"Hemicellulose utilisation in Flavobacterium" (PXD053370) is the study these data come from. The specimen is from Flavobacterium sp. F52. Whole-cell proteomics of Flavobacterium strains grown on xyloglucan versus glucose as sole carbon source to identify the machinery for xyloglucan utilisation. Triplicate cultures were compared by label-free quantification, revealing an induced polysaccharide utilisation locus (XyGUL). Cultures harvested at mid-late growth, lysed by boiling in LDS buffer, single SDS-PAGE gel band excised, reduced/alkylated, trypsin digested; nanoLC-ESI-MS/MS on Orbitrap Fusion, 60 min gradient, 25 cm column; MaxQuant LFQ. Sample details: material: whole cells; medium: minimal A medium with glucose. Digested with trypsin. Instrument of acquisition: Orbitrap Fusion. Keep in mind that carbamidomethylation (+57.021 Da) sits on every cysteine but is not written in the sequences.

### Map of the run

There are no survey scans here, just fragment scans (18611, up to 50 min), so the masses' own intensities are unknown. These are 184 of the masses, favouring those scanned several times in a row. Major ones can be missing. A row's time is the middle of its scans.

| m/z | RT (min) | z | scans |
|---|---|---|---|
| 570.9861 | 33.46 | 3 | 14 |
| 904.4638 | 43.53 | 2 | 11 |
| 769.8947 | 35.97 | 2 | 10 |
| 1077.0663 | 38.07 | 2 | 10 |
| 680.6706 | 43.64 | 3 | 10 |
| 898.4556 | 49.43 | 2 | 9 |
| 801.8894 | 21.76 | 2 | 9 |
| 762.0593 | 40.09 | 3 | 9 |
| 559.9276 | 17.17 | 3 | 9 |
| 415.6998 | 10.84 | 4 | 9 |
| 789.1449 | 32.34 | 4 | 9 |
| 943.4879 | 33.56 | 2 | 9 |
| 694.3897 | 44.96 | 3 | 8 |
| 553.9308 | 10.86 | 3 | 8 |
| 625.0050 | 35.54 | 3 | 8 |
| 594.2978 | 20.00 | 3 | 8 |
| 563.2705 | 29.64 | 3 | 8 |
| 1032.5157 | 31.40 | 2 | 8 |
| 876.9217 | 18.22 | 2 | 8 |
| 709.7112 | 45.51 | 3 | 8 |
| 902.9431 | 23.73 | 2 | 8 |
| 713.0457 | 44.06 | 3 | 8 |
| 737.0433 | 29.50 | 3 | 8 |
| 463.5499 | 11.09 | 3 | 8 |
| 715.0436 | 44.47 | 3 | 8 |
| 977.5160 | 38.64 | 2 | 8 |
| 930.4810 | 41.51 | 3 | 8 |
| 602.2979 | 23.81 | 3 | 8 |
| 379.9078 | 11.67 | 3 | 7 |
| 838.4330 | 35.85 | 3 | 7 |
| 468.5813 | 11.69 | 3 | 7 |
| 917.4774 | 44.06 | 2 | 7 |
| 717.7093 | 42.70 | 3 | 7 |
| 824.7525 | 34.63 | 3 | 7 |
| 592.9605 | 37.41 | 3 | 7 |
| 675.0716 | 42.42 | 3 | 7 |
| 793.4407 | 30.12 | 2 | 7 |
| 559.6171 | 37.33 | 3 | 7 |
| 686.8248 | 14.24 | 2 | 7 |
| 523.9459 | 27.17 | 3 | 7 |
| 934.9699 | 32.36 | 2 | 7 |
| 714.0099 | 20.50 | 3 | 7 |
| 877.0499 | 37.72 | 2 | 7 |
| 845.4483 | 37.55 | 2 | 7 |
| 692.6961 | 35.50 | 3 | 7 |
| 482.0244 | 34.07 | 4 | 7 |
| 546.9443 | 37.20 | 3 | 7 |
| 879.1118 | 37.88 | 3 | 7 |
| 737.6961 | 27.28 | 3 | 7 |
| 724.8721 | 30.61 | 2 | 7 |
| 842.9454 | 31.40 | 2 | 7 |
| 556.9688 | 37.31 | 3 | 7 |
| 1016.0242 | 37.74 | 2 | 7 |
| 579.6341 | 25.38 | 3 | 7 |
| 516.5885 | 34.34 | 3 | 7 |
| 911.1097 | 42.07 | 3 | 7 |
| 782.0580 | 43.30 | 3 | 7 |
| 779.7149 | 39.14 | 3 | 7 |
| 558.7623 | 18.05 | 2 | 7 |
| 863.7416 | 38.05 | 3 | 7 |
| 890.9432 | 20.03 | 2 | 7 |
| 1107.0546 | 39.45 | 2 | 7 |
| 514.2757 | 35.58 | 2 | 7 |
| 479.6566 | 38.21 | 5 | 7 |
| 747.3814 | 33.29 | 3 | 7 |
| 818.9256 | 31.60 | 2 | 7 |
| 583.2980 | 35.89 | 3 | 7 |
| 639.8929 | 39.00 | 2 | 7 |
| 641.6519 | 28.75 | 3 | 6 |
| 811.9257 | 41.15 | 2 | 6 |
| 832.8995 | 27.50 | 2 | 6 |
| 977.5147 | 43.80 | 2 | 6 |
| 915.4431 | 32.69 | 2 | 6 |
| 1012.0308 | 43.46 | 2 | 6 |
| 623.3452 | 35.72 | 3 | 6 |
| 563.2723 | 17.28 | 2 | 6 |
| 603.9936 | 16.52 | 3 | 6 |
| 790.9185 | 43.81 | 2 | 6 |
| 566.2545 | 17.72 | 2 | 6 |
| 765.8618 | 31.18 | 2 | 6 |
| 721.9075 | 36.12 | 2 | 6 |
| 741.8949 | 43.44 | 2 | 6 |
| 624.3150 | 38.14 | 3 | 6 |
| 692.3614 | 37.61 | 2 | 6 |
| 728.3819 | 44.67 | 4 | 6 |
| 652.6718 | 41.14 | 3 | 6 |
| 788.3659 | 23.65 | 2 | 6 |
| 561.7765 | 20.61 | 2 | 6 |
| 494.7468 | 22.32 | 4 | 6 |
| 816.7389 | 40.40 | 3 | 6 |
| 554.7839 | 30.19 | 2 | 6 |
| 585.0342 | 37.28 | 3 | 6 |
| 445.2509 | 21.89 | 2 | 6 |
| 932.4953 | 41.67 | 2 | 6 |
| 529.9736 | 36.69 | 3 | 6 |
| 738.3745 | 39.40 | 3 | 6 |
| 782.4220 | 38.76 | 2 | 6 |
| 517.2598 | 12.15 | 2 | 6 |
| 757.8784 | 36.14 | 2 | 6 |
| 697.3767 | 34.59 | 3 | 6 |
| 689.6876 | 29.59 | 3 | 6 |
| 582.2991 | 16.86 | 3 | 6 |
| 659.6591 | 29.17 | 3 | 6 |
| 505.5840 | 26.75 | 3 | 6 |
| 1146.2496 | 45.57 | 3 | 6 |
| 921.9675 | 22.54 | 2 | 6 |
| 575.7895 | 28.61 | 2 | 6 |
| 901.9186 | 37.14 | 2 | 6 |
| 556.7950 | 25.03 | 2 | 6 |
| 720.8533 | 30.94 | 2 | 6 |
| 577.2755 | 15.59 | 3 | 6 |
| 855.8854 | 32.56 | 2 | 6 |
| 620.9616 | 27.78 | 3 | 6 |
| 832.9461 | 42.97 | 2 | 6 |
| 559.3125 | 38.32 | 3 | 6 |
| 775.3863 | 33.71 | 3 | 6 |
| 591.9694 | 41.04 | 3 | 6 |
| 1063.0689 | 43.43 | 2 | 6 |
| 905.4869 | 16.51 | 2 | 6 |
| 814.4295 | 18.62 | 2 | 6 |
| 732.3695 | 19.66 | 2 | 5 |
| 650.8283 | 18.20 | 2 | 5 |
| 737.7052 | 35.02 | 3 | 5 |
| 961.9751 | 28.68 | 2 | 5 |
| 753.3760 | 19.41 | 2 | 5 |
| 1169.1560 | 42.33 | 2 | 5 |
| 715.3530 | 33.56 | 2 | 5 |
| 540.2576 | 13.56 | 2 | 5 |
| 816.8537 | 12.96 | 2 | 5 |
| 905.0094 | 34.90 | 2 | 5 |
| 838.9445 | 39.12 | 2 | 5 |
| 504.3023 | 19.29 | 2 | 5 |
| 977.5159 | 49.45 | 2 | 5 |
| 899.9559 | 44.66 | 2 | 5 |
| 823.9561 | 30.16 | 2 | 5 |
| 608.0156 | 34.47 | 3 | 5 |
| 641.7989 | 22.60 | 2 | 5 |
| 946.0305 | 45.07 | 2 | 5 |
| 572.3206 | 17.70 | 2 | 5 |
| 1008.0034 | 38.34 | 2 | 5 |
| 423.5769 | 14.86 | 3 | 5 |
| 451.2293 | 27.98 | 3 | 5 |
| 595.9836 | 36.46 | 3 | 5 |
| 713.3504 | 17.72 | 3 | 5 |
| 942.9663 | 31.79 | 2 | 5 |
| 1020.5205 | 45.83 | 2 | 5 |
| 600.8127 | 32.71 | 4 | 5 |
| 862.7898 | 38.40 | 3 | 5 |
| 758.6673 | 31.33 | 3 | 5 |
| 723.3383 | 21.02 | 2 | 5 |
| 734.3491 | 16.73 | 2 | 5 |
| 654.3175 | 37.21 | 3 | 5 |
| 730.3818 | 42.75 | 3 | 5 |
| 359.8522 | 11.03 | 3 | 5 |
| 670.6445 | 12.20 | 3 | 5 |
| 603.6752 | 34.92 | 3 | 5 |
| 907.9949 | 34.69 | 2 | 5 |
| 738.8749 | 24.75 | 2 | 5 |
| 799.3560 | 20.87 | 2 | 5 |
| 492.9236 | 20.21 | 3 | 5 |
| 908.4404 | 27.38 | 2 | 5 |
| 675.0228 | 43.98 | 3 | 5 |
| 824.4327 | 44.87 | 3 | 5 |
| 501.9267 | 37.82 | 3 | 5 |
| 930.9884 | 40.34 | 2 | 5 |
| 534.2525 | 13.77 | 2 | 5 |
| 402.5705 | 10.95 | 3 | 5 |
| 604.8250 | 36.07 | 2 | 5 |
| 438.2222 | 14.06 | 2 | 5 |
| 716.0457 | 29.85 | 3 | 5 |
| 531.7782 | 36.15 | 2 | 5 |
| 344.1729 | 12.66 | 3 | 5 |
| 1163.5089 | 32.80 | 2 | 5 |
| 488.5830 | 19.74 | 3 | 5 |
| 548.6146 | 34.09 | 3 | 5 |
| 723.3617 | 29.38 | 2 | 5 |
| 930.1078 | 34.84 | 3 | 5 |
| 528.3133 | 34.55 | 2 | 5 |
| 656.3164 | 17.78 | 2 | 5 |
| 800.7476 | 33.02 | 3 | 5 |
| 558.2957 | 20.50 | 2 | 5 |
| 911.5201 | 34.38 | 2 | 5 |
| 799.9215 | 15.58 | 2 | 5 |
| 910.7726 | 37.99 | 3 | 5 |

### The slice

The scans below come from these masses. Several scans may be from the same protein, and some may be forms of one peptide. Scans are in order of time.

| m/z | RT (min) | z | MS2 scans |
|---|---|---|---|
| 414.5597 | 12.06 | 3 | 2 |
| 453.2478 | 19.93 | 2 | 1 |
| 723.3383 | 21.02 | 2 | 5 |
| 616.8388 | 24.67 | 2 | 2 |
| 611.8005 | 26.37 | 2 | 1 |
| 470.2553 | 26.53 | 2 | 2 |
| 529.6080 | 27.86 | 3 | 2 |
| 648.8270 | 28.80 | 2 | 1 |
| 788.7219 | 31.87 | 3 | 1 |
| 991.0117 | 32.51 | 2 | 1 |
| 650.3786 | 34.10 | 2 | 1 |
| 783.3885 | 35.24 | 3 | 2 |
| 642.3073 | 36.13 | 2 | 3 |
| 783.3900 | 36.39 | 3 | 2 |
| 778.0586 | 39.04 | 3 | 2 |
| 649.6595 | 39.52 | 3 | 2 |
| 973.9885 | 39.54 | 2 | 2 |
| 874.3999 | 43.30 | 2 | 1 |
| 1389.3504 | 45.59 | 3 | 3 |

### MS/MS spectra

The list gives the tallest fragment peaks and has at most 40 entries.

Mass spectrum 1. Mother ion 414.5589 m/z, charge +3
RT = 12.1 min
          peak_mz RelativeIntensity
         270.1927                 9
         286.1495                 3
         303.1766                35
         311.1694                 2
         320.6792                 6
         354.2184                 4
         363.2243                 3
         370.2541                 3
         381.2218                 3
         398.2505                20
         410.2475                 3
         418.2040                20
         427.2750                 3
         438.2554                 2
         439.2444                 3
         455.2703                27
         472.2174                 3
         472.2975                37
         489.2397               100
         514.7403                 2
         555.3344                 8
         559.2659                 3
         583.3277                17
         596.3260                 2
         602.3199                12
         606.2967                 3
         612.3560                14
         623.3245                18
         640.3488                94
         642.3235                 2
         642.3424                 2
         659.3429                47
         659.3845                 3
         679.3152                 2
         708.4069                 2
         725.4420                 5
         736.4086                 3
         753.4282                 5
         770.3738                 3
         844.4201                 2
Candidates:
  RLQGQGIADQR (99%)
Fragment ions: 303.1766 [y2], 418.2040 [y3], 489.2397 [y4], 602.3199 [y5], 659.3429 [y6], 844.4201 [y8], 270.1927 [b2], 398.2505 [b3], 455.2703 [b4], 583.3277 [b5], 640.3488 [b6], 320.6792 [b6++], 753.4282 [b7], 286.1495 [y2-NH3], 472.2174 [y4-NH3], 642.3235 [y6-NH3], 770.3738 [y7-NH3], 381.2218 [b3-NH3], 623.3245 [b6-NH3], 736.4086 [b7-NH3], 370.2541 [a3], 427.2750 [a4], 555.3344 [a5], 612.3560 [a6], 725.4420 [a7]

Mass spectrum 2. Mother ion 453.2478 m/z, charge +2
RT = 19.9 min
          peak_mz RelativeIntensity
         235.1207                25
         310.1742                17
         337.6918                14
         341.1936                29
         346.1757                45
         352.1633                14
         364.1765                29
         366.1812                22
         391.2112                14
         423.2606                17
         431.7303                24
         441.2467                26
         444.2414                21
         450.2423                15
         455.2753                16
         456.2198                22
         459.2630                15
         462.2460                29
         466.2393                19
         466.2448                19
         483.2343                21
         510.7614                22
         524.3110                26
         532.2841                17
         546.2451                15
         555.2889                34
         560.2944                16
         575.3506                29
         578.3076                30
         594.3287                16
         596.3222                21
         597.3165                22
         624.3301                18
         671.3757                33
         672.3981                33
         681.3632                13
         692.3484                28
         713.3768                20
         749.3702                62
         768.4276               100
Candidates:
  HPFTLYK (99%)
Fragment ions: 310.1742 [y2], 423.2606 [y3], 524.3110 [y4], 671.3757 [y5], 768.4276 [y6], 235.1207 [b2], 483.2343 [b4], 596.3222 [b5], 364.1765 [b3-H2O], 578.3076 [b5-H2O], 444.2414 [precursor-H2O++], 346.1757 [int PFT], 459.2630 [int PFTL]
Probably co-isolated: SKPHLNIGTIGHVDHGK, 4+, precursor 453.25. Ions: 341.1936 [y3], 450.2423 [b4], 456.2198 [y4], 555.2889 [y5], 692.3484 [y6], 749.3702 [y7]

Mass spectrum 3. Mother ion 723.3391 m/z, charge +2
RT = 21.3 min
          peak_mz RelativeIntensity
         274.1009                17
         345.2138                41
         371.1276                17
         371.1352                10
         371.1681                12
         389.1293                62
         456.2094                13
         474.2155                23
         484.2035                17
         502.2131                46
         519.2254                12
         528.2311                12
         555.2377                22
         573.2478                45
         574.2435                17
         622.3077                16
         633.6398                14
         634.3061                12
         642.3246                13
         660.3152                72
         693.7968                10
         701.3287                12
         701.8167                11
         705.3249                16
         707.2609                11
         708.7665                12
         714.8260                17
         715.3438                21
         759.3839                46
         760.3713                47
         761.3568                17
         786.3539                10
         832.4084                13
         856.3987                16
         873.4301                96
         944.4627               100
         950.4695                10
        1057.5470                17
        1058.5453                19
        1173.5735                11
Candidates:
  SDADLANVEDAPTK (99%)
Fragment ions: 345.2138 [y3], 660.3152 [y6], 759.3839 [y7], 873.4301 [y8], 944.4627 [y9], 1057.5470 [y10], 622.3077 [y12++], 274.1009 [b3], 389.1293 [b4], 502.2131 [b5], 573.2478 [b6], 786.3539 [b8], 856.3987 [y8-NH3], 484.2035 [b5-H2O], 555.2377 [b6-H2O], 474.2155 [a5], 714.8260 [precursor-NH3++], 1058.5453 [y10 iso1]

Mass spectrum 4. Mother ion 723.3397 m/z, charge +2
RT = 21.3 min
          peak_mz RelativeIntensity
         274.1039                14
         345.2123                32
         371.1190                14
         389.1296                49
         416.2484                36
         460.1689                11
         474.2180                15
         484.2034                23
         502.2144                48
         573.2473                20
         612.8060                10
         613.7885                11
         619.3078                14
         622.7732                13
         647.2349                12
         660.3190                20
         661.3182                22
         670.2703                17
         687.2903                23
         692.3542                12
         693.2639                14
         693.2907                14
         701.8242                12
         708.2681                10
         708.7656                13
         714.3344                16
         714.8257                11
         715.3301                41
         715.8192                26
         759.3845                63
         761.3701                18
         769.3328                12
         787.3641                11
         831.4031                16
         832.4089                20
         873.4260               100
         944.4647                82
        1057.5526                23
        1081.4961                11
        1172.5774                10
The same precursor as scan 3 and at about the same time. Recurring here: scan 3's b5, b6, y3, y6, y7, y8, y9 and y10.
Candidates:
  SDADLANVEDAPTK (99%)
Fragment ions: 345.2123 [y3], 416.2484 [y4], 660.3190 [y6], 759.3845 [y7], 873.4260 [y8], 944.4647 [y9], 1057.5526 [y10], 1172.5774 [y11], 274.1039 [b3], 389.1296 [b4], 502.2144 [b5], 573.2473 [b6], 687.2903 [b7], 613.7885 [y12-NH3++], 371.1190 [b4-H2O], 484.2034 [b5-H2O], 670.2703 [b7-NH3], 769.3328 [b8-NH3], 474.2180 [a5], 714.3344 [precursor-H2O++], 714.8257 [precursor-NH3++]

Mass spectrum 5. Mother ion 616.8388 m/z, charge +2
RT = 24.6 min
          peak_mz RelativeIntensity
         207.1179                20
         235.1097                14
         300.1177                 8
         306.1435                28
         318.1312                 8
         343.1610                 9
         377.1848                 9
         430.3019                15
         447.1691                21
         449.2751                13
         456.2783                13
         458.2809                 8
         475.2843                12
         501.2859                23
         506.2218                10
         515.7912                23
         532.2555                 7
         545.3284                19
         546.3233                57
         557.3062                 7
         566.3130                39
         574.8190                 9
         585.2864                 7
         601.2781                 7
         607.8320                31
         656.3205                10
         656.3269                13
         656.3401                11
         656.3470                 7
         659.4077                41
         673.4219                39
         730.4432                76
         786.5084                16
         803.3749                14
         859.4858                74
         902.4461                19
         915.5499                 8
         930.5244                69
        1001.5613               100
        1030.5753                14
Candidates:
  TTEELAEKLAK (90%)
Fragment ions: 659.4077 [y6], 1030.5753 [y9], 515.7912 [y9++], 566.3130 [y10++], 902.4461 [b8], 557.3062 [y10-H2O++], 607.8320 [precursor-H2O++]

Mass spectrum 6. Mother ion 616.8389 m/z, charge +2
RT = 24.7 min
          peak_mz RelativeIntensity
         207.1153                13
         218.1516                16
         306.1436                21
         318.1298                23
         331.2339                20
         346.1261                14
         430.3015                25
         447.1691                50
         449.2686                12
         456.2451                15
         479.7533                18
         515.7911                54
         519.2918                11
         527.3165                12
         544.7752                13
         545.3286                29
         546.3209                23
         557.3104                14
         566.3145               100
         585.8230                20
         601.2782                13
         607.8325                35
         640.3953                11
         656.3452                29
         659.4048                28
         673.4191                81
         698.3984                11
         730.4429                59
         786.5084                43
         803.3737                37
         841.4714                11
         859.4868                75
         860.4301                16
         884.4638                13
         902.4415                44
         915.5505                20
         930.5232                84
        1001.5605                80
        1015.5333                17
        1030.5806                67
The same precursor as scan 5 and at about the same time. Recurring here: that scan's b8, y6, y9, y9++ and y10++.
Candidates:
  TTEELAEKLAK (95%)
Fragment ions: 218.1516 [y2], 331.2339 [y3], 659.4048 [y6], 1030.5806 [y9], 515.7911 [y9++], 566.3145 [y10++], 902.4415 [b8], 1015.5333 [b9], 557.3104 [y10-H2O++], 607.8325 [precursor-H2O++]

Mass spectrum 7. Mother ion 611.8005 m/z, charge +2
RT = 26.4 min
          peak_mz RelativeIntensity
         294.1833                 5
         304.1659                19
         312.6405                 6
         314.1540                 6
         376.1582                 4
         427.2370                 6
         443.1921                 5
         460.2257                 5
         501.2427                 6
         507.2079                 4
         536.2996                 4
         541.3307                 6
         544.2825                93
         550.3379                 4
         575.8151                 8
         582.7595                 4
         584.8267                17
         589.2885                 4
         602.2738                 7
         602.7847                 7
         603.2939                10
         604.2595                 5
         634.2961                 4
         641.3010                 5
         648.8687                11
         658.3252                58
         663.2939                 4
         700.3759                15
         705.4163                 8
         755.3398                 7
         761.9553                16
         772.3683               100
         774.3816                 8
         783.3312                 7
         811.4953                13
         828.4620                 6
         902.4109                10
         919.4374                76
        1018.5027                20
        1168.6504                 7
Candidates:
  GFVFNNPNASR (99%)
Fragment ions: 544.2825 [y5], 658.3252 [y6], 772.3683 [y7], 919.4374 [y8], 460.2257 [y8++], 1018.5027 [y9], 304.1659 [b3], 641.3010 [y6-NH3], 755.3398 [y7-NH3], 902.4109 [y8-NH3], 501.2427 [y9-NH3++], 376.1582 [int FNN]

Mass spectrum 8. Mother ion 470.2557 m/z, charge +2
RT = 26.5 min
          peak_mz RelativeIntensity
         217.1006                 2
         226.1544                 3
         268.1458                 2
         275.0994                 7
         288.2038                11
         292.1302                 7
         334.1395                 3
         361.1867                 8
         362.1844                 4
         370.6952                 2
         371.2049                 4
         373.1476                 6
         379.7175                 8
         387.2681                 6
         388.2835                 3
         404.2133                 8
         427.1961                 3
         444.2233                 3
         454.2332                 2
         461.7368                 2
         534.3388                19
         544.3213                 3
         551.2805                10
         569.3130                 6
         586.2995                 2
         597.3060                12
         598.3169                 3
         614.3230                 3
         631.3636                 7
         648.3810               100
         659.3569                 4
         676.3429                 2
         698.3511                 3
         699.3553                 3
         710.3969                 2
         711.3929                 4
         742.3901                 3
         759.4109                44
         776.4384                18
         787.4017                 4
Candidates:
  YQNFVLR (99%)
Fragment ions: 288.2038 [y2], 387.2681 [y3], 534.3388 [y4], 648.3810 [y5], 776.4384 [y6], 292.1302 [b2], 631.3636 [y5-NH3], 759.4109 [y6-NH3], 275.0994 [b2-NH3], 461.7368 [precursor-NH3++], 361.1867 [int NFV]

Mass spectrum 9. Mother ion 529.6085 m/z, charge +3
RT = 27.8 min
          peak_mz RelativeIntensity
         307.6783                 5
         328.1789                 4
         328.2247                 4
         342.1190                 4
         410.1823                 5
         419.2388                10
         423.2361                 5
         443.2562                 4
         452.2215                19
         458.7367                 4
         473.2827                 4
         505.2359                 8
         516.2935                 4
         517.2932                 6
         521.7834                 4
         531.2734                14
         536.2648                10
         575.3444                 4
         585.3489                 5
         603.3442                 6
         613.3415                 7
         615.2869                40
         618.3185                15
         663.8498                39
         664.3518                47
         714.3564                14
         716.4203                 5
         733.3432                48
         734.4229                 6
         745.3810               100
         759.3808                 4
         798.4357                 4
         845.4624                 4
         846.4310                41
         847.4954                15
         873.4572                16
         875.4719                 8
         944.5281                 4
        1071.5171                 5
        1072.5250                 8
Candidates:
  PYVRPPYVYGGYR (99%)
Fragment ions: 452.2215 [y4], 615.2869 [y5], 714.3564 [y6], 1071.5171 [y9], 536.2648 [y9++], 663.8498 [y11++], 745.3810 [y12++], 516.2935 [b4], 613.3415 [b5], 873.4572 [b7], 585.3489 [a5], 845.4624 [a7], 419.2388 [int YVR], 664.3518 [y11++ iso1]

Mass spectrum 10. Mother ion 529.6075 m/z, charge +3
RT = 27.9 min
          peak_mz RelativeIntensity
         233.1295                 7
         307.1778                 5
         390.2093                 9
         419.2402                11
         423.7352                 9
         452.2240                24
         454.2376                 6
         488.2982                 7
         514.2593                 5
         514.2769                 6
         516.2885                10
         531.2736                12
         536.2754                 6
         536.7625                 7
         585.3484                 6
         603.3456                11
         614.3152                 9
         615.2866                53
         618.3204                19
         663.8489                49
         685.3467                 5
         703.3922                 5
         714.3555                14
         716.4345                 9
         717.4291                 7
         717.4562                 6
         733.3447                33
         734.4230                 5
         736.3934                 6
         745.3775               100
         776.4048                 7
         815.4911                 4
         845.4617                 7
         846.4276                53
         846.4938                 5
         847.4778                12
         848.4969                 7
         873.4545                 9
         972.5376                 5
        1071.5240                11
The same precursor as scan 9 and at about the same time. Recurring here: that scan's b7, y4, y5, y6, y9, y9++, y11++ and y12++.
Candidates:
  PYVRPPYVYGGYR (99%)
Fragment ions: 452.2240 [y4], 615.2866 [y5], 714.3555 [y6], 1071.5240 [y9], 536.2754 [y9++], 614.3152 [y10++], 663.8489 [y11++], 745.3775 [y12++], 516.2885 [b4], 307.1778 [b5++], 873.4545 [b7], 972.5376 [b8], 233.1295 [a2], 488.2982 [a4], 845.4617 [a7], 419.2402 [int YVR], 514.2769 [int RPPY]

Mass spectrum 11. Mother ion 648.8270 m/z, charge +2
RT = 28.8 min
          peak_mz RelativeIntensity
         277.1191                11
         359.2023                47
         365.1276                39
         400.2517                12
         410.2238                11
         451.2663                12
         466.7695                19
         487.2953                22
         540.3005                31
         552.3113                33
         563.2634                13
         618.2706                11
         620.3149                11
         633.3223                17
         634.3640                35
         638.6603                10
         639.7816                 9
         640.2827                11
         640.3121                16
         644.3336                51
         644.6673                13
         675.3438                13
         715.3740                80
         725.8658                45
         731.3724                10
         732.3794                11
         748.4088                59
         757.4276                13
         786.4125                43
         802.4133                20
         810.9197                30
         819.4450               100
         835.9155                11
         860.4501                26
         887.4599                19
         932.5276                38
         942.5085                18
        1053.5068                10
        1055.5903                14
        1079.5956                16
Candidates:
  GCFLANFKPSR (99%)
Fragment ions: 359.2023 [y3], 487.2953 [y4], 634.3640 [y5], 748.4088 [y6], 819.4450 [y7], 410.2238 [y7++], 932.5276 [y8], 466.7695 [y8++], 1079.5956 [y9], 540.3005 [y9++], 620.3149 [y10++], 365.1276 [b3], 731.3724 [y6-NH3], 802.4133 [y7-NH3], 640.3121 [precursor-NH3++]
Probably co-isolated: FEVKEPGEGSTAYTYIR, 3+, precursor 649.65. Ions: 277.1191 [b2], 451.2663 [y3], 552.3113 [y4], 633.3223 [b5], 715.3740 [y5], 786.4125 [y6], 887.4599 [y7]

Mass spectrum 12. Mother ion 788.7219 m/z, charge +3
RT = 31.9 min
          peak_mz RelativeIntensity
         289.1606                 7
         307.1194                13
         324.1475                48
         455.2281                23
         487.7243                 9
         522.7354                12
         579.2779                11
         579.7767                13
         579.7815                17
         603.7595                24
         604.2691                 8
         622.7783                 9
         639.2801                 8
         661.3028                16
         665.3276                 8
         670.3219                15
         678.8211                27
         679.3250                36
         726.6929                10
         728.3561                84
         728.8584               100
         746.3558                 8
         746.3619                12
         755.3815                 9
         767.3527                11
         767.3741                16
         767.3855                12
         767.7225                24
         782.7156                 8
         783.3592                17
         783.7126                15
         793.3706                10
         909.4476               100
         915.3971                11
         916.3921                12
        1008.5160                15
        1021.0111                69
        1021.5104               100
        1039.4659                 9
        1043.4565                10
Candidates:
  WHPEKPYGM(ox)TLVPGGSFIM(ox)GK (60%)
Fragment ions: 755.3815 [y7], 909.4476 [y9], 455.2281 [y9++], 1008.5160 [y10], 1021.0111 [y19++], 726.6929 [y20+++], 324.1475 [b2], 678.8211 [b11++], 728.3561 [b12++], 661.3028 [b5-NH3], 767.3855 [precursor-CH4SO+++], 782.7156 [precursor-H2O+++], 679.3250 [b11++ iso1], 728.8584 [b12++ iso1], 767.7225 [precursor-CH4SO+++ iso1], 1021.5104 [y19++ iso1]

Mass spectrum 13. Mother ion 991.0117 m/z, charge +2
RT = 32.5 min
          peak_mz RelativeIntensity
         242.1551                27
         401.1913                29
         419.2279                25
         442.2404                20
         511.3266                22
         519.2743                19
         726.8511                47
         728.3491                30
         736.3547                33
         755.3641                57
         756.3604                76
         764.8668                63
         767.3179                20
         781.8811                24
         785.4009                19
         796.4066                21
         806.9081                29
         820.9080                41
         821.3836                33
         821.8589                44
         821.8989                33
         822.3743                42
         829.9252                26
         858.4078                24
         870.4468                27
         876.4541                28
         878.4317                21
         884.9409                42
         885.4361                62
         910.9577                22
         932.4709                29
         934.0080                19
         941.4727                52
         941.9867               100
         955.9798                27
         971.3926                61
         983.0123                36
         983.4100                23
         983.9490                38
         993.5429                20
Candidates: no confident match

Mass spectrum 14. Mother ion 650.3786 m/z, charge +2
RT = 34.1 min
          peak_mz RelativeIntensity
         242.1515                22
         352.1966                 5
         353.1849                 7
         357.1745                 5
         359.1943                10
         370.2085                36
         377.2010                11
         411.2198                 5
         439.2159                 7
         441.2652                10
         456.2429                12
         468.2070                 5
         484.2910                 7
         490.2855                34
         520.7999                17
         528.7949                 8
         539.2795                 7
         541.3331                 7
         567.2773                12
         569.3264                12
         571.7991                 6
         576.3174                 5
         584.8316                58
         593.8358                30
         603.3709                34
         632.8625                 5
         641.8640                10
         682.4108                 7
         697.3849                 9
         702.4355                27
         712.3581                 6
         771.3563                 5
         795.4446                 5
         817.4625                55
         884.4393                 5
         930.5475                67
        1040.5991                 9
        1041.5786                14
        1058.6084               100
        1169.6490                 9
Candidates:
  IQQLDVIIETK (99%)
Fragment ions: 377.2010 [y3], 490.2855 [y4], 603.3709 [y5], 702.4355 [y6], 817.4625 [y7], 930.5475 [y8], 1058.6084 [y9], 593.8358 [y10++], 242.1515 [b2], 370.2085 [b3], 697.3849 [b6], 359.1943 [y3-H2O], 1040.5991 [y9-H2O], 1041.5786 [y9-NH3], 520.7999 [y9-H2O++], 1169.6490 [y10-NH3], 584.8316 [y10-H2O++], 352.1966 [b3-H2O], 353.1849 [b3-NH3], 641.8640 [precursor-NH3++], 357.1745 [int QLD], 456.2429 [int QLDV]

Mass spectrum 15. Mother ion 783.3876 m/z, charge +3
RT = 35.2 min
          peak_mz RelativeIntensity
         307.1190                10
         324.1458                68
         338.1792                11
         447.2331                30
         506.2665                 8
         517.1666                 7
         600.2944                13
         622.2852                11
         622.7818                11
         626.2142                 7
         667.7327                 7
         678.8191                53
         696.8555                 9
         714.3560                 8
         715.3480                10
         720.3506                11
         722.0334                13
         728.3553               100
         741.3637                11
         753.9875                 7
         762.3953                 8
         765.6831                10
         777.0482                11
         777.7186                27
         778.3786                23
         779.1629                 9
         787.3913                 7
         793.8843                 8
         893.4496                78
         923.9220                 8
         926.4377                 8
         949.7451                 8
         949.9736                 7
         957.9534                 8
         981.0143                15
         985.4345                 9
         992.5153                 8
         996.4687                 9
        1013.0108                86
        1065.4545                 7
Candidates:
  WHPEKPYGM(ox)TLVPGGSFIMGK (90%)
Fragment ions: 893.4496 [y9], 447.2331 [y9++], 992.5153 [y10], 787.3913 [y15++], 1013.0108 [y19++], 324.1458 [b2], 622.2852 [b10++], 678.8191 [b11++], 728.3553 [b12++], 778.3786 [y8-H2O], 696.8555 [y14-H2O++], 981.0143 [y19-CH4SO++], 777.7186 [precursor-NH3+++], 622.7818 [b10++ iso1]

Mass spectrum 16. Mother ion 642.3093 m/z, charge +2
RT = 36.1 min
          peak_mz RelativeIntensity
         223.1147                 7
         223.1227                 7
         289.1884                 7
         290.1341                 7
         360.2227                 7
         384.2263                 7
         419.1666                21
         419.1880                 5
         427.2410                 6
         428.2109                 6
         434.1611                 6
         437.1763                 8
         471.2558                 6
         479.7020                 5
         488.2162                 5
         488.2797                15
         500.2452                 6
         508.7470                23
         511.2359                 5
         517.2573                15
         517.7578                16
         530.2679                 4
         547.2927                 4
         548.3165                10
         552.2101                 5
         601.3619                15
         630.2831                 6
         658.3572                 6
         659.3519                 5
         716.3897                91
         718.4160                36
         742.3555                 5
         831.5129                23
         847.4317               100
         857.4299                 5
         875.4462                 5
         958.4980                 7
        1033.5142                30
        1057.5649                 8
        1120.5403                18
Candidates:
  YSWMDIQAAAK (99%)
Fragment ions: 289.1884 [y3], 360.2227 [y4], 488.2797 [y5], 601.3619 [y6], 716.3897 [y7], 847.4317 [y8], 1033.5142 [y9], 517.2573 [y9++], 1120.5403 [y10], 437.1763 [b3], 471.2558 [y5-NH3], 508.7470 [y9-NH3++], 419.1666 [b3-H2O], 428.2109 [int DIQA], 488.2162 [int MDIQ], 517.7578 [y9++ iso1]

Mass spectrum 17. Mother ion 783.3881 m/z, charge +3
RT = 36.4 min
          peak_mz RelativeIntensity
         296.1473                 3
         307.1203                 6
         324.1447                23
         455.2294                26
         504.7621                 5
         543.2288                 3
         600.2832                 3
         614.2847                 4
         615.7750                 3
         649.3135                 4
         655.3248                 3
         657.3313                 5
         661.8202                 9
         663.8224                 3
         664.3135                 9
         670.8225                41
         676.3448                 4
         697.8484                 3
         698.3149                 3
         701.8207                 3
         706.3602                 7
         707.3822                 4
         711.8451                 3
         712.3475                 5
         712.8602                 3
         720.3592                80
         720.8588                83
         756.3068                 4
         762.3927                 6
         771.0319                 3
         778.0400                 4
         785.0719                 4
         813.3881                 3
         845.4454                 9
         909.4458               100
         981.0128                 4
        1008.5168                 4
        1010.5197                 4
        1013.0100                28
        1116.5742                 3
Candidates:
  WHPEKPYGMTLVPGGSFIM(ox)GK (60%)
Fragment ions: 909.4458 [y9], 455.2294 [y9++], 1008.5168 [y10], 504.7621 [y10++], 1013.0100 [y19++], 324.1447 [b2], 614.2847 [b10++], 670.8225 [b11++], 720.3592 [b12++], 845.4454 [y9-CH4SO], 981.0128 [y19-CH4SO++], 661.8202 [b11-H2O++], 711.8451 [b12-NH3++], 296.1473 [a2], 712.3475 [b12-NH3++ iso1], 720.8588 [b12++ iso1]

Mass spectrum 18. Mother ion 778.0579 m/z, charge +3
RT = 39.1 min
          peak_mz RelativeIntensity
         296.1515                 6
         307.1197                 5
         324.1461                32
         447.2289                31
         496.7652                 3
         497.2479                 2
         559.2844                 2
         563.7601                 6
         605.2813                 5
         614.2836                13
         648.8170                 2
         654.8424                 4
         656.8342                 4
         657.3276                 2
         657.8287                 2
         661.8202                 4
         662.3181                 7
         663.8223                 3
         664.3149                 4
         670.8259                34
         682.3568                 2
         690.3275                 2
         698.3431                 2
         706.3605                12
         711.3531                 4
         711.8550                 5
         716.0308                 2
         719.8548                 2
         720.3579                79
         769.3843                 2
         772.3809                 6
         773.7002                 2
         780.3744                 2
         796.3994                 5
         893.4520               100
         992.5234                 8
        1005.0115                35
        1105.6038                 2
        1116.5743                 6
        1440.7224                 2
Compared with scan 15, the neutral mass is about 15.99 Da lighter. Shared peaks include that scan's b2, y9, y9++ and y10. Moved by the same mass, divided by the ion's charge: that scan's b10++ to 614.2836, b11++ to 670.8259, b12++ to 720.3579, y19++ to 1005.0115.
Candidates:
  WHPEKPYGMTLVPGGSFIMGK (90%)
Fragment ions: 682.3568 [y6], 796.3994 [y8], 893.4520 [y9], 447.2289 [y9++], 992.5234 [y10], 496.7652 [y10++], 1105.6038 [y11], 1005.0115 [y19++], 716.0308 [y20+++], 324.1461 [b2], 563.7601 [b9++], 614.2836 [b10++], 670.8259 [b11++], 720.3579 [b12++], 605.2813 [b10-H2O++], 661.8202 [b11-H2O++], 662.3181 [b11-NH3++], 711.3531 [b12-H2O++], 296.1515 [a2], 772.3809 [precursor-NH3+++], 559.2844 [int PGGSFI], 711.8550 [b12-H2O++ iso1]

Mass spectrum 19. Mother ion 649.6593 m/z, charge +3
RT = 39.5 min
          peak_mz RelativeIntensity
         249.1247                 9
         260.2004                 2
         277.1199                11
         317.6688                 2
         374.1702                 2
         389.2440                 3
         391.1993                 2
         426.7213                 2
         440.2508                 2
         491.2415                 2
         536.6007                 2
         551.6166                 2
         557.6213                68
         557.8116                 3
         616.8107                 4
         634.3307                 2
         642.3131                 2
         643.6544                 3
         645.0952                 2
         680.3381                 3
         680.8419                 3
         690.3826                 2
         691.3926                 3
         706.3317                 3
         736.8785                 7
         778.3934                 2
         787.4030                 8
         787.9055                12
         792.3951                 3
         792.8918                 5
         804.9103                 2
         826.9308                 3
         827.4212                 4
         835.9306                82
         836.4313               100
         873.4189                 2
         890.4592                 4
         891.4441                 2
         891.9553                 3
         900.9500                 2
Candidates:
  FEPTIQGHFAEGMLELK (99%)
Fragment ions: 260.2004 [y2], 389.2440 [y3], 690.3826 [y6], 890.4592 [y8], 680.3381 [y12++], 736.8785 [y13++], 787.4030 [y14++], 835.9306 [y15++], 557.6213 [y15+++], 277.1199 [b2], 374.1702 [b3], 778.3934 [y14-H2O++], 826.9308 [y15-H2O++], 827.4212 [y15-NH3++], 891.4441 [y16-H2O++], 249.1247 [a2], 643.6544 [precursor-H2O+++], 440.2508 [int PTIQ], 634.3307 [int PTIQGH], 680.8419 [y12++ iso1], 787.9055 [y14++ iso1], 836.4313 [y15++ iso1]

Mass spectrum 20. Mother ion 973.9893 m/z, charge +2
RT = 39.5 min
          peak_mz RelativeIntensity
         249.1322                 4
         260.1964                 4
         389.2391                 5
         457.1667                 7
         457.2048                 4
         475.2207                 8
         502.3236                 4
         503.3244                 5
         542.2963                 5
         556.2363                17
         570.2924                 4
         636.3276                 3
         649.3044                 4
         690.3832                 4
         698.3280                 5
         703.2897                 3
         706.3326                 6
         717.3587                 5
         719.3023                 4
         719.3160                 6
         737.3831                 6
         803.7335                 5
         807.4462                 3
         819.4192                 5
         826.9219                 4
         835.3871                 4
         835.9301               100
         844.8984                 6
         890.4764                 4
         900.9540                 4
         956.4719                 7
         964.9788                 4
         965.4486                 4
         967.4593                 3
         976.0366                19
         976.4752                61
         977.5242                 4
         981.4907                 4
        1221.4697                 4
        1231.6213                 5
The same neutral mass as scan 19, at another charge and at about the same time. The peaks in common include scan 19's y2, y3, y6, y8 and y15++.
Candidates:
  FEPTIQGHFAEGMLELK (99%)
Fragment ions: 260.1964 [y2], 389.2391 [y3], 502.3236 [y4], 690.3832 [y6], 819.4192 [y7], 890.4764 [y8], 1231.6213 [y11], 835.9301 [y15++], 475.2207 [b4], 826.9219 [y15-H2O++], 457.2048 [b4-H2O], 570.2924 [b5-H2O], 649.3044 [b12-NH3++], 835.3871 [b15-H2O++], 964.9788 [precursor-H2O++]

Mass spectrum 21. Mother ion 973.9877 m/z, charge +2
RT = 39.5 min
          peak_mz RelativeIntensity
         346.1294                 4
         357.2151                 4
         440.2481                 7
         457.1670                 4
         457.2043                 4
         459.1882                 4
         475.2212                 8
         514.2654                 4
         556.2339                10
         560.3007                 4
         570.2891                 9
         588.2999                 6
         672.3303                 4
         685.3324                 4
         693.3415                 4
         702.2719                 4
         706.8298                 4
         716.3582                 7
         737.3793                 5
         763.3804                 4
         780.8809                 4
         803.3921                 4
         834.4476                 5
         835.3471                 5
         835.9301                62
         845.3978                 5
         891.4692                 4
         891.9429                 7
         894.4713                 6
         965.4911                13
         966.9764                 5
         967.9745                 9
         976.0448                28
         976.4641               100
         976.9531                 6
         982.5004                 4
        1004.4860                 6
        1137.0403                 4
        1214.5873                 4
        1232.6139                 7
Candidates:
  FEPTIQGHFAEGMLELK (90%)
Fragment ions: 835.9301 [y15++], 475.2212 [b4], 588.2999 [b5], 716.3582 [b6], 1214.5873 [y11-NH3], 457.2043 [b4-H2O], 570.2891 [b5-H2O], 891.9429 [b16-H2O++], 965.4911 [precursor-NH3++], 440.2481 [int PTIQ]

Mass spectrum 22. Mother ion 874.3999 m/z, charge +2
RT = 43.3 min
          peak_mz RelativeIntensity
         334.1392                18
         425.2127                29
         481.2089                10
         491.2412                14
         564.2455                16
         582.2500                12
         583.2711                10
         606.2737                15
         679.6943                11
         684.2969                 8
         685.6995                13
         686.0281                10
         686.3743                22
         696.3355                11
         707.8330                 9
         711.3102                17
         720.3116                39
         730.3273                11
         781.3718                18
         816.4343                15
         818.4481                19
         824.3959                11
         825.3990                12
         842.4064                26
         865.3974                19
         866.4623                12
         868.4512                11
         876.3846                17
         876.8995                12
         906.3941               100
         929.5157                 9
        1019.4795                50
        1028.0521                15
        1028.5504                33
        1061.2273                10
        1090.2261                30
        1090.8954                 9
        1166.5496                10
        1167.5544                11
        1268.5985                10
Candidates:
  GEFFTFIWNDSQEK (99%)
Fragment ions: 491.2412 [y4], 606.2737 [y5], 720.3116 [y6], 906.3941 [y7], 1019.4795 [y8], 1166.5496 [y9], 707.8330 [y11++], 781.3718 [y12++], 334.1392 [b3], 481.2089 [b4], 582.2500 [b5], 842.4064 [b7], 564.2455 [b5-H2O], 711.3102 [b6-H2O], 824.3959 [b7-H2O], 865.3974 [precursor-H2O++], 825.3990 [b7-H2O iso1], 1167.5544 [y9 iso1]

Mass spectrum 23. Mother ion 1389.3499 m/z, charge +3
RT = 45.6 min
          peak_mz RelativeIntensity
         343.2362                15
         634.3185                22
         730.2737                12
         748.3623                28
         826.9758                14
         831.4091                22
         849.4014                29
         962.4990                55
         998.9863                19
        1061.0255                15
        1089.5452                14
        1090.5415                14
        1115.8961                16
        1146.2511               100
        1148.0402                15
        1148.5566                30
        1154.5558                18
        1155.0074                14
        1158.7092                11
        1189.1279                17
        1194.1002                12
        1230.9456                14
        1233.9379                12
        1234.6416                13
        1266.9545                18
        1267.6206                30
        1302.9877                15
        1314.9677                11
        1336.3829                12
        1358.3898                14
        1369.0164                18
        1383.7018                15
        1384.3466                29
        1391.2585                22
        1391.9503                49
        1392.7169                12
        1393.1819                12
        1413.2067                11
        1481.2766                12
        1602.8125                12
Candidates: none found

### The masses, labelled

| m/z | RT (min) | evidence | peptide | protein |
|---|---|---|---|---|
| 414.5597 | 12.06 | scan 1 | RLQGQGIADQR | Band 7 protein (A0A444W2B4) |
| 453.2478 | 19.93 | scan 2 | HPFTLYK | adenosine deaminase (A0ABY0LFR3) |
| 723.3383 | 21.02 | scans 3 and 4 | SDADLANVEDAPTK | GldK (A0A1G5KD68) |
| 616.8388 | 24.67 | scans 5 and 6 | TTEELAEKLAK | - |
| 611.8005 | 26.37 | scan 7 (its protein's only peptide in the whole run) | GFVFNNPNASR | Iron-sulfur cluster assembly accessory protein (A0A444W2U7) (rests on one peptide) |
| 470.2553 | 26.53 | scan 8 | YQNFVLR | adenosine deaminase (A0ABY0LFR3) |
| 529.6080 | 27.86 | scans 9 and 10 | PYVRPPYVYGGYR | Uncharacterized protein (A0AAC9GGU8) |
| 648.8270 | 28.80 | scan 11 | GCFLANFKPSR | GldK (A0A1G5KD68) |
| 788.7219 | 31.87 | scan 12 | WHPEKPYGM(ox)TLVPGGSFIM(ox)GK (uncertain) | GldK (A0A1G5KD68), if the peptide is right |
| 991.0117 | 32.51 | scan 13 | unknown | - |
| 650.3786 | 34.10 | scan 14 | IQQLDVIIETK | Band 7 protein (A0A444W2B4) |
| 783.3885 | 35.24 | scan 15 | WHPEKPYGM(ox)TLVPGGSFIMGK | GldK (A0A1G5KD68) |
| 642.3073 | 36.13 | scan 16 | YSWMDIQAAAK | GldK (A0A1G5KD68) |
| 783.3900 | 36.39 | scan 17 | WHPEKPYGMTLVPGGSFIM(ox)GK (uncertain) | GldK (A0A1G5KD68), if the peptide is right |
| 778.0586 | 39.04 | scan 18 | WHPEKPYGMTLVPGGSFIMGK | GldK (A0A1G5KD68) |
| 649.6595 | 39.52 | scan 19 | FEPTIQGHFAEGMLELK | adenosine deaminase (A0ABY0LFR3) |
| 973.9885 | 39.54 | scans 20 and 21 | FEPTIQGHFAEGMLELK | adenosine deaminase (A0ABY0LFR3) |
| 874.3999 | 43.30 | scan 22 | GEFFTFIWNDSQEK | - |
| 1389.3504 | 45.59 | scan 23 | unknown | - |

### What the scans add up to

- Scans 1 and 14: 2 peptides of Band 7 protein (NU08_0602, A0A444W2B4, Flavobacterium anhuiense). These scans cover residues 63-73 and 209-219 of its 327 residues.
- Scans 2, 8, 19, 20 and 21: 3 peptides of adenosine deaminase (SAMN02927916_1190, A0ABY0LFR3, Flavobacterium anhuiense). These scans cover residues 134-150, 242-248 and 386-392 of its 471 residues.
- Scans 3, 4, 11, 15, 16 and 18: 4 peptides of GldK (pkn1_2, A0A1G5KD68, Flavobacterium anhuiense). These scans cover residues 34-68, 212-222 and 342-352 of its 464 residues. Scans 12 and 17 may belong here too.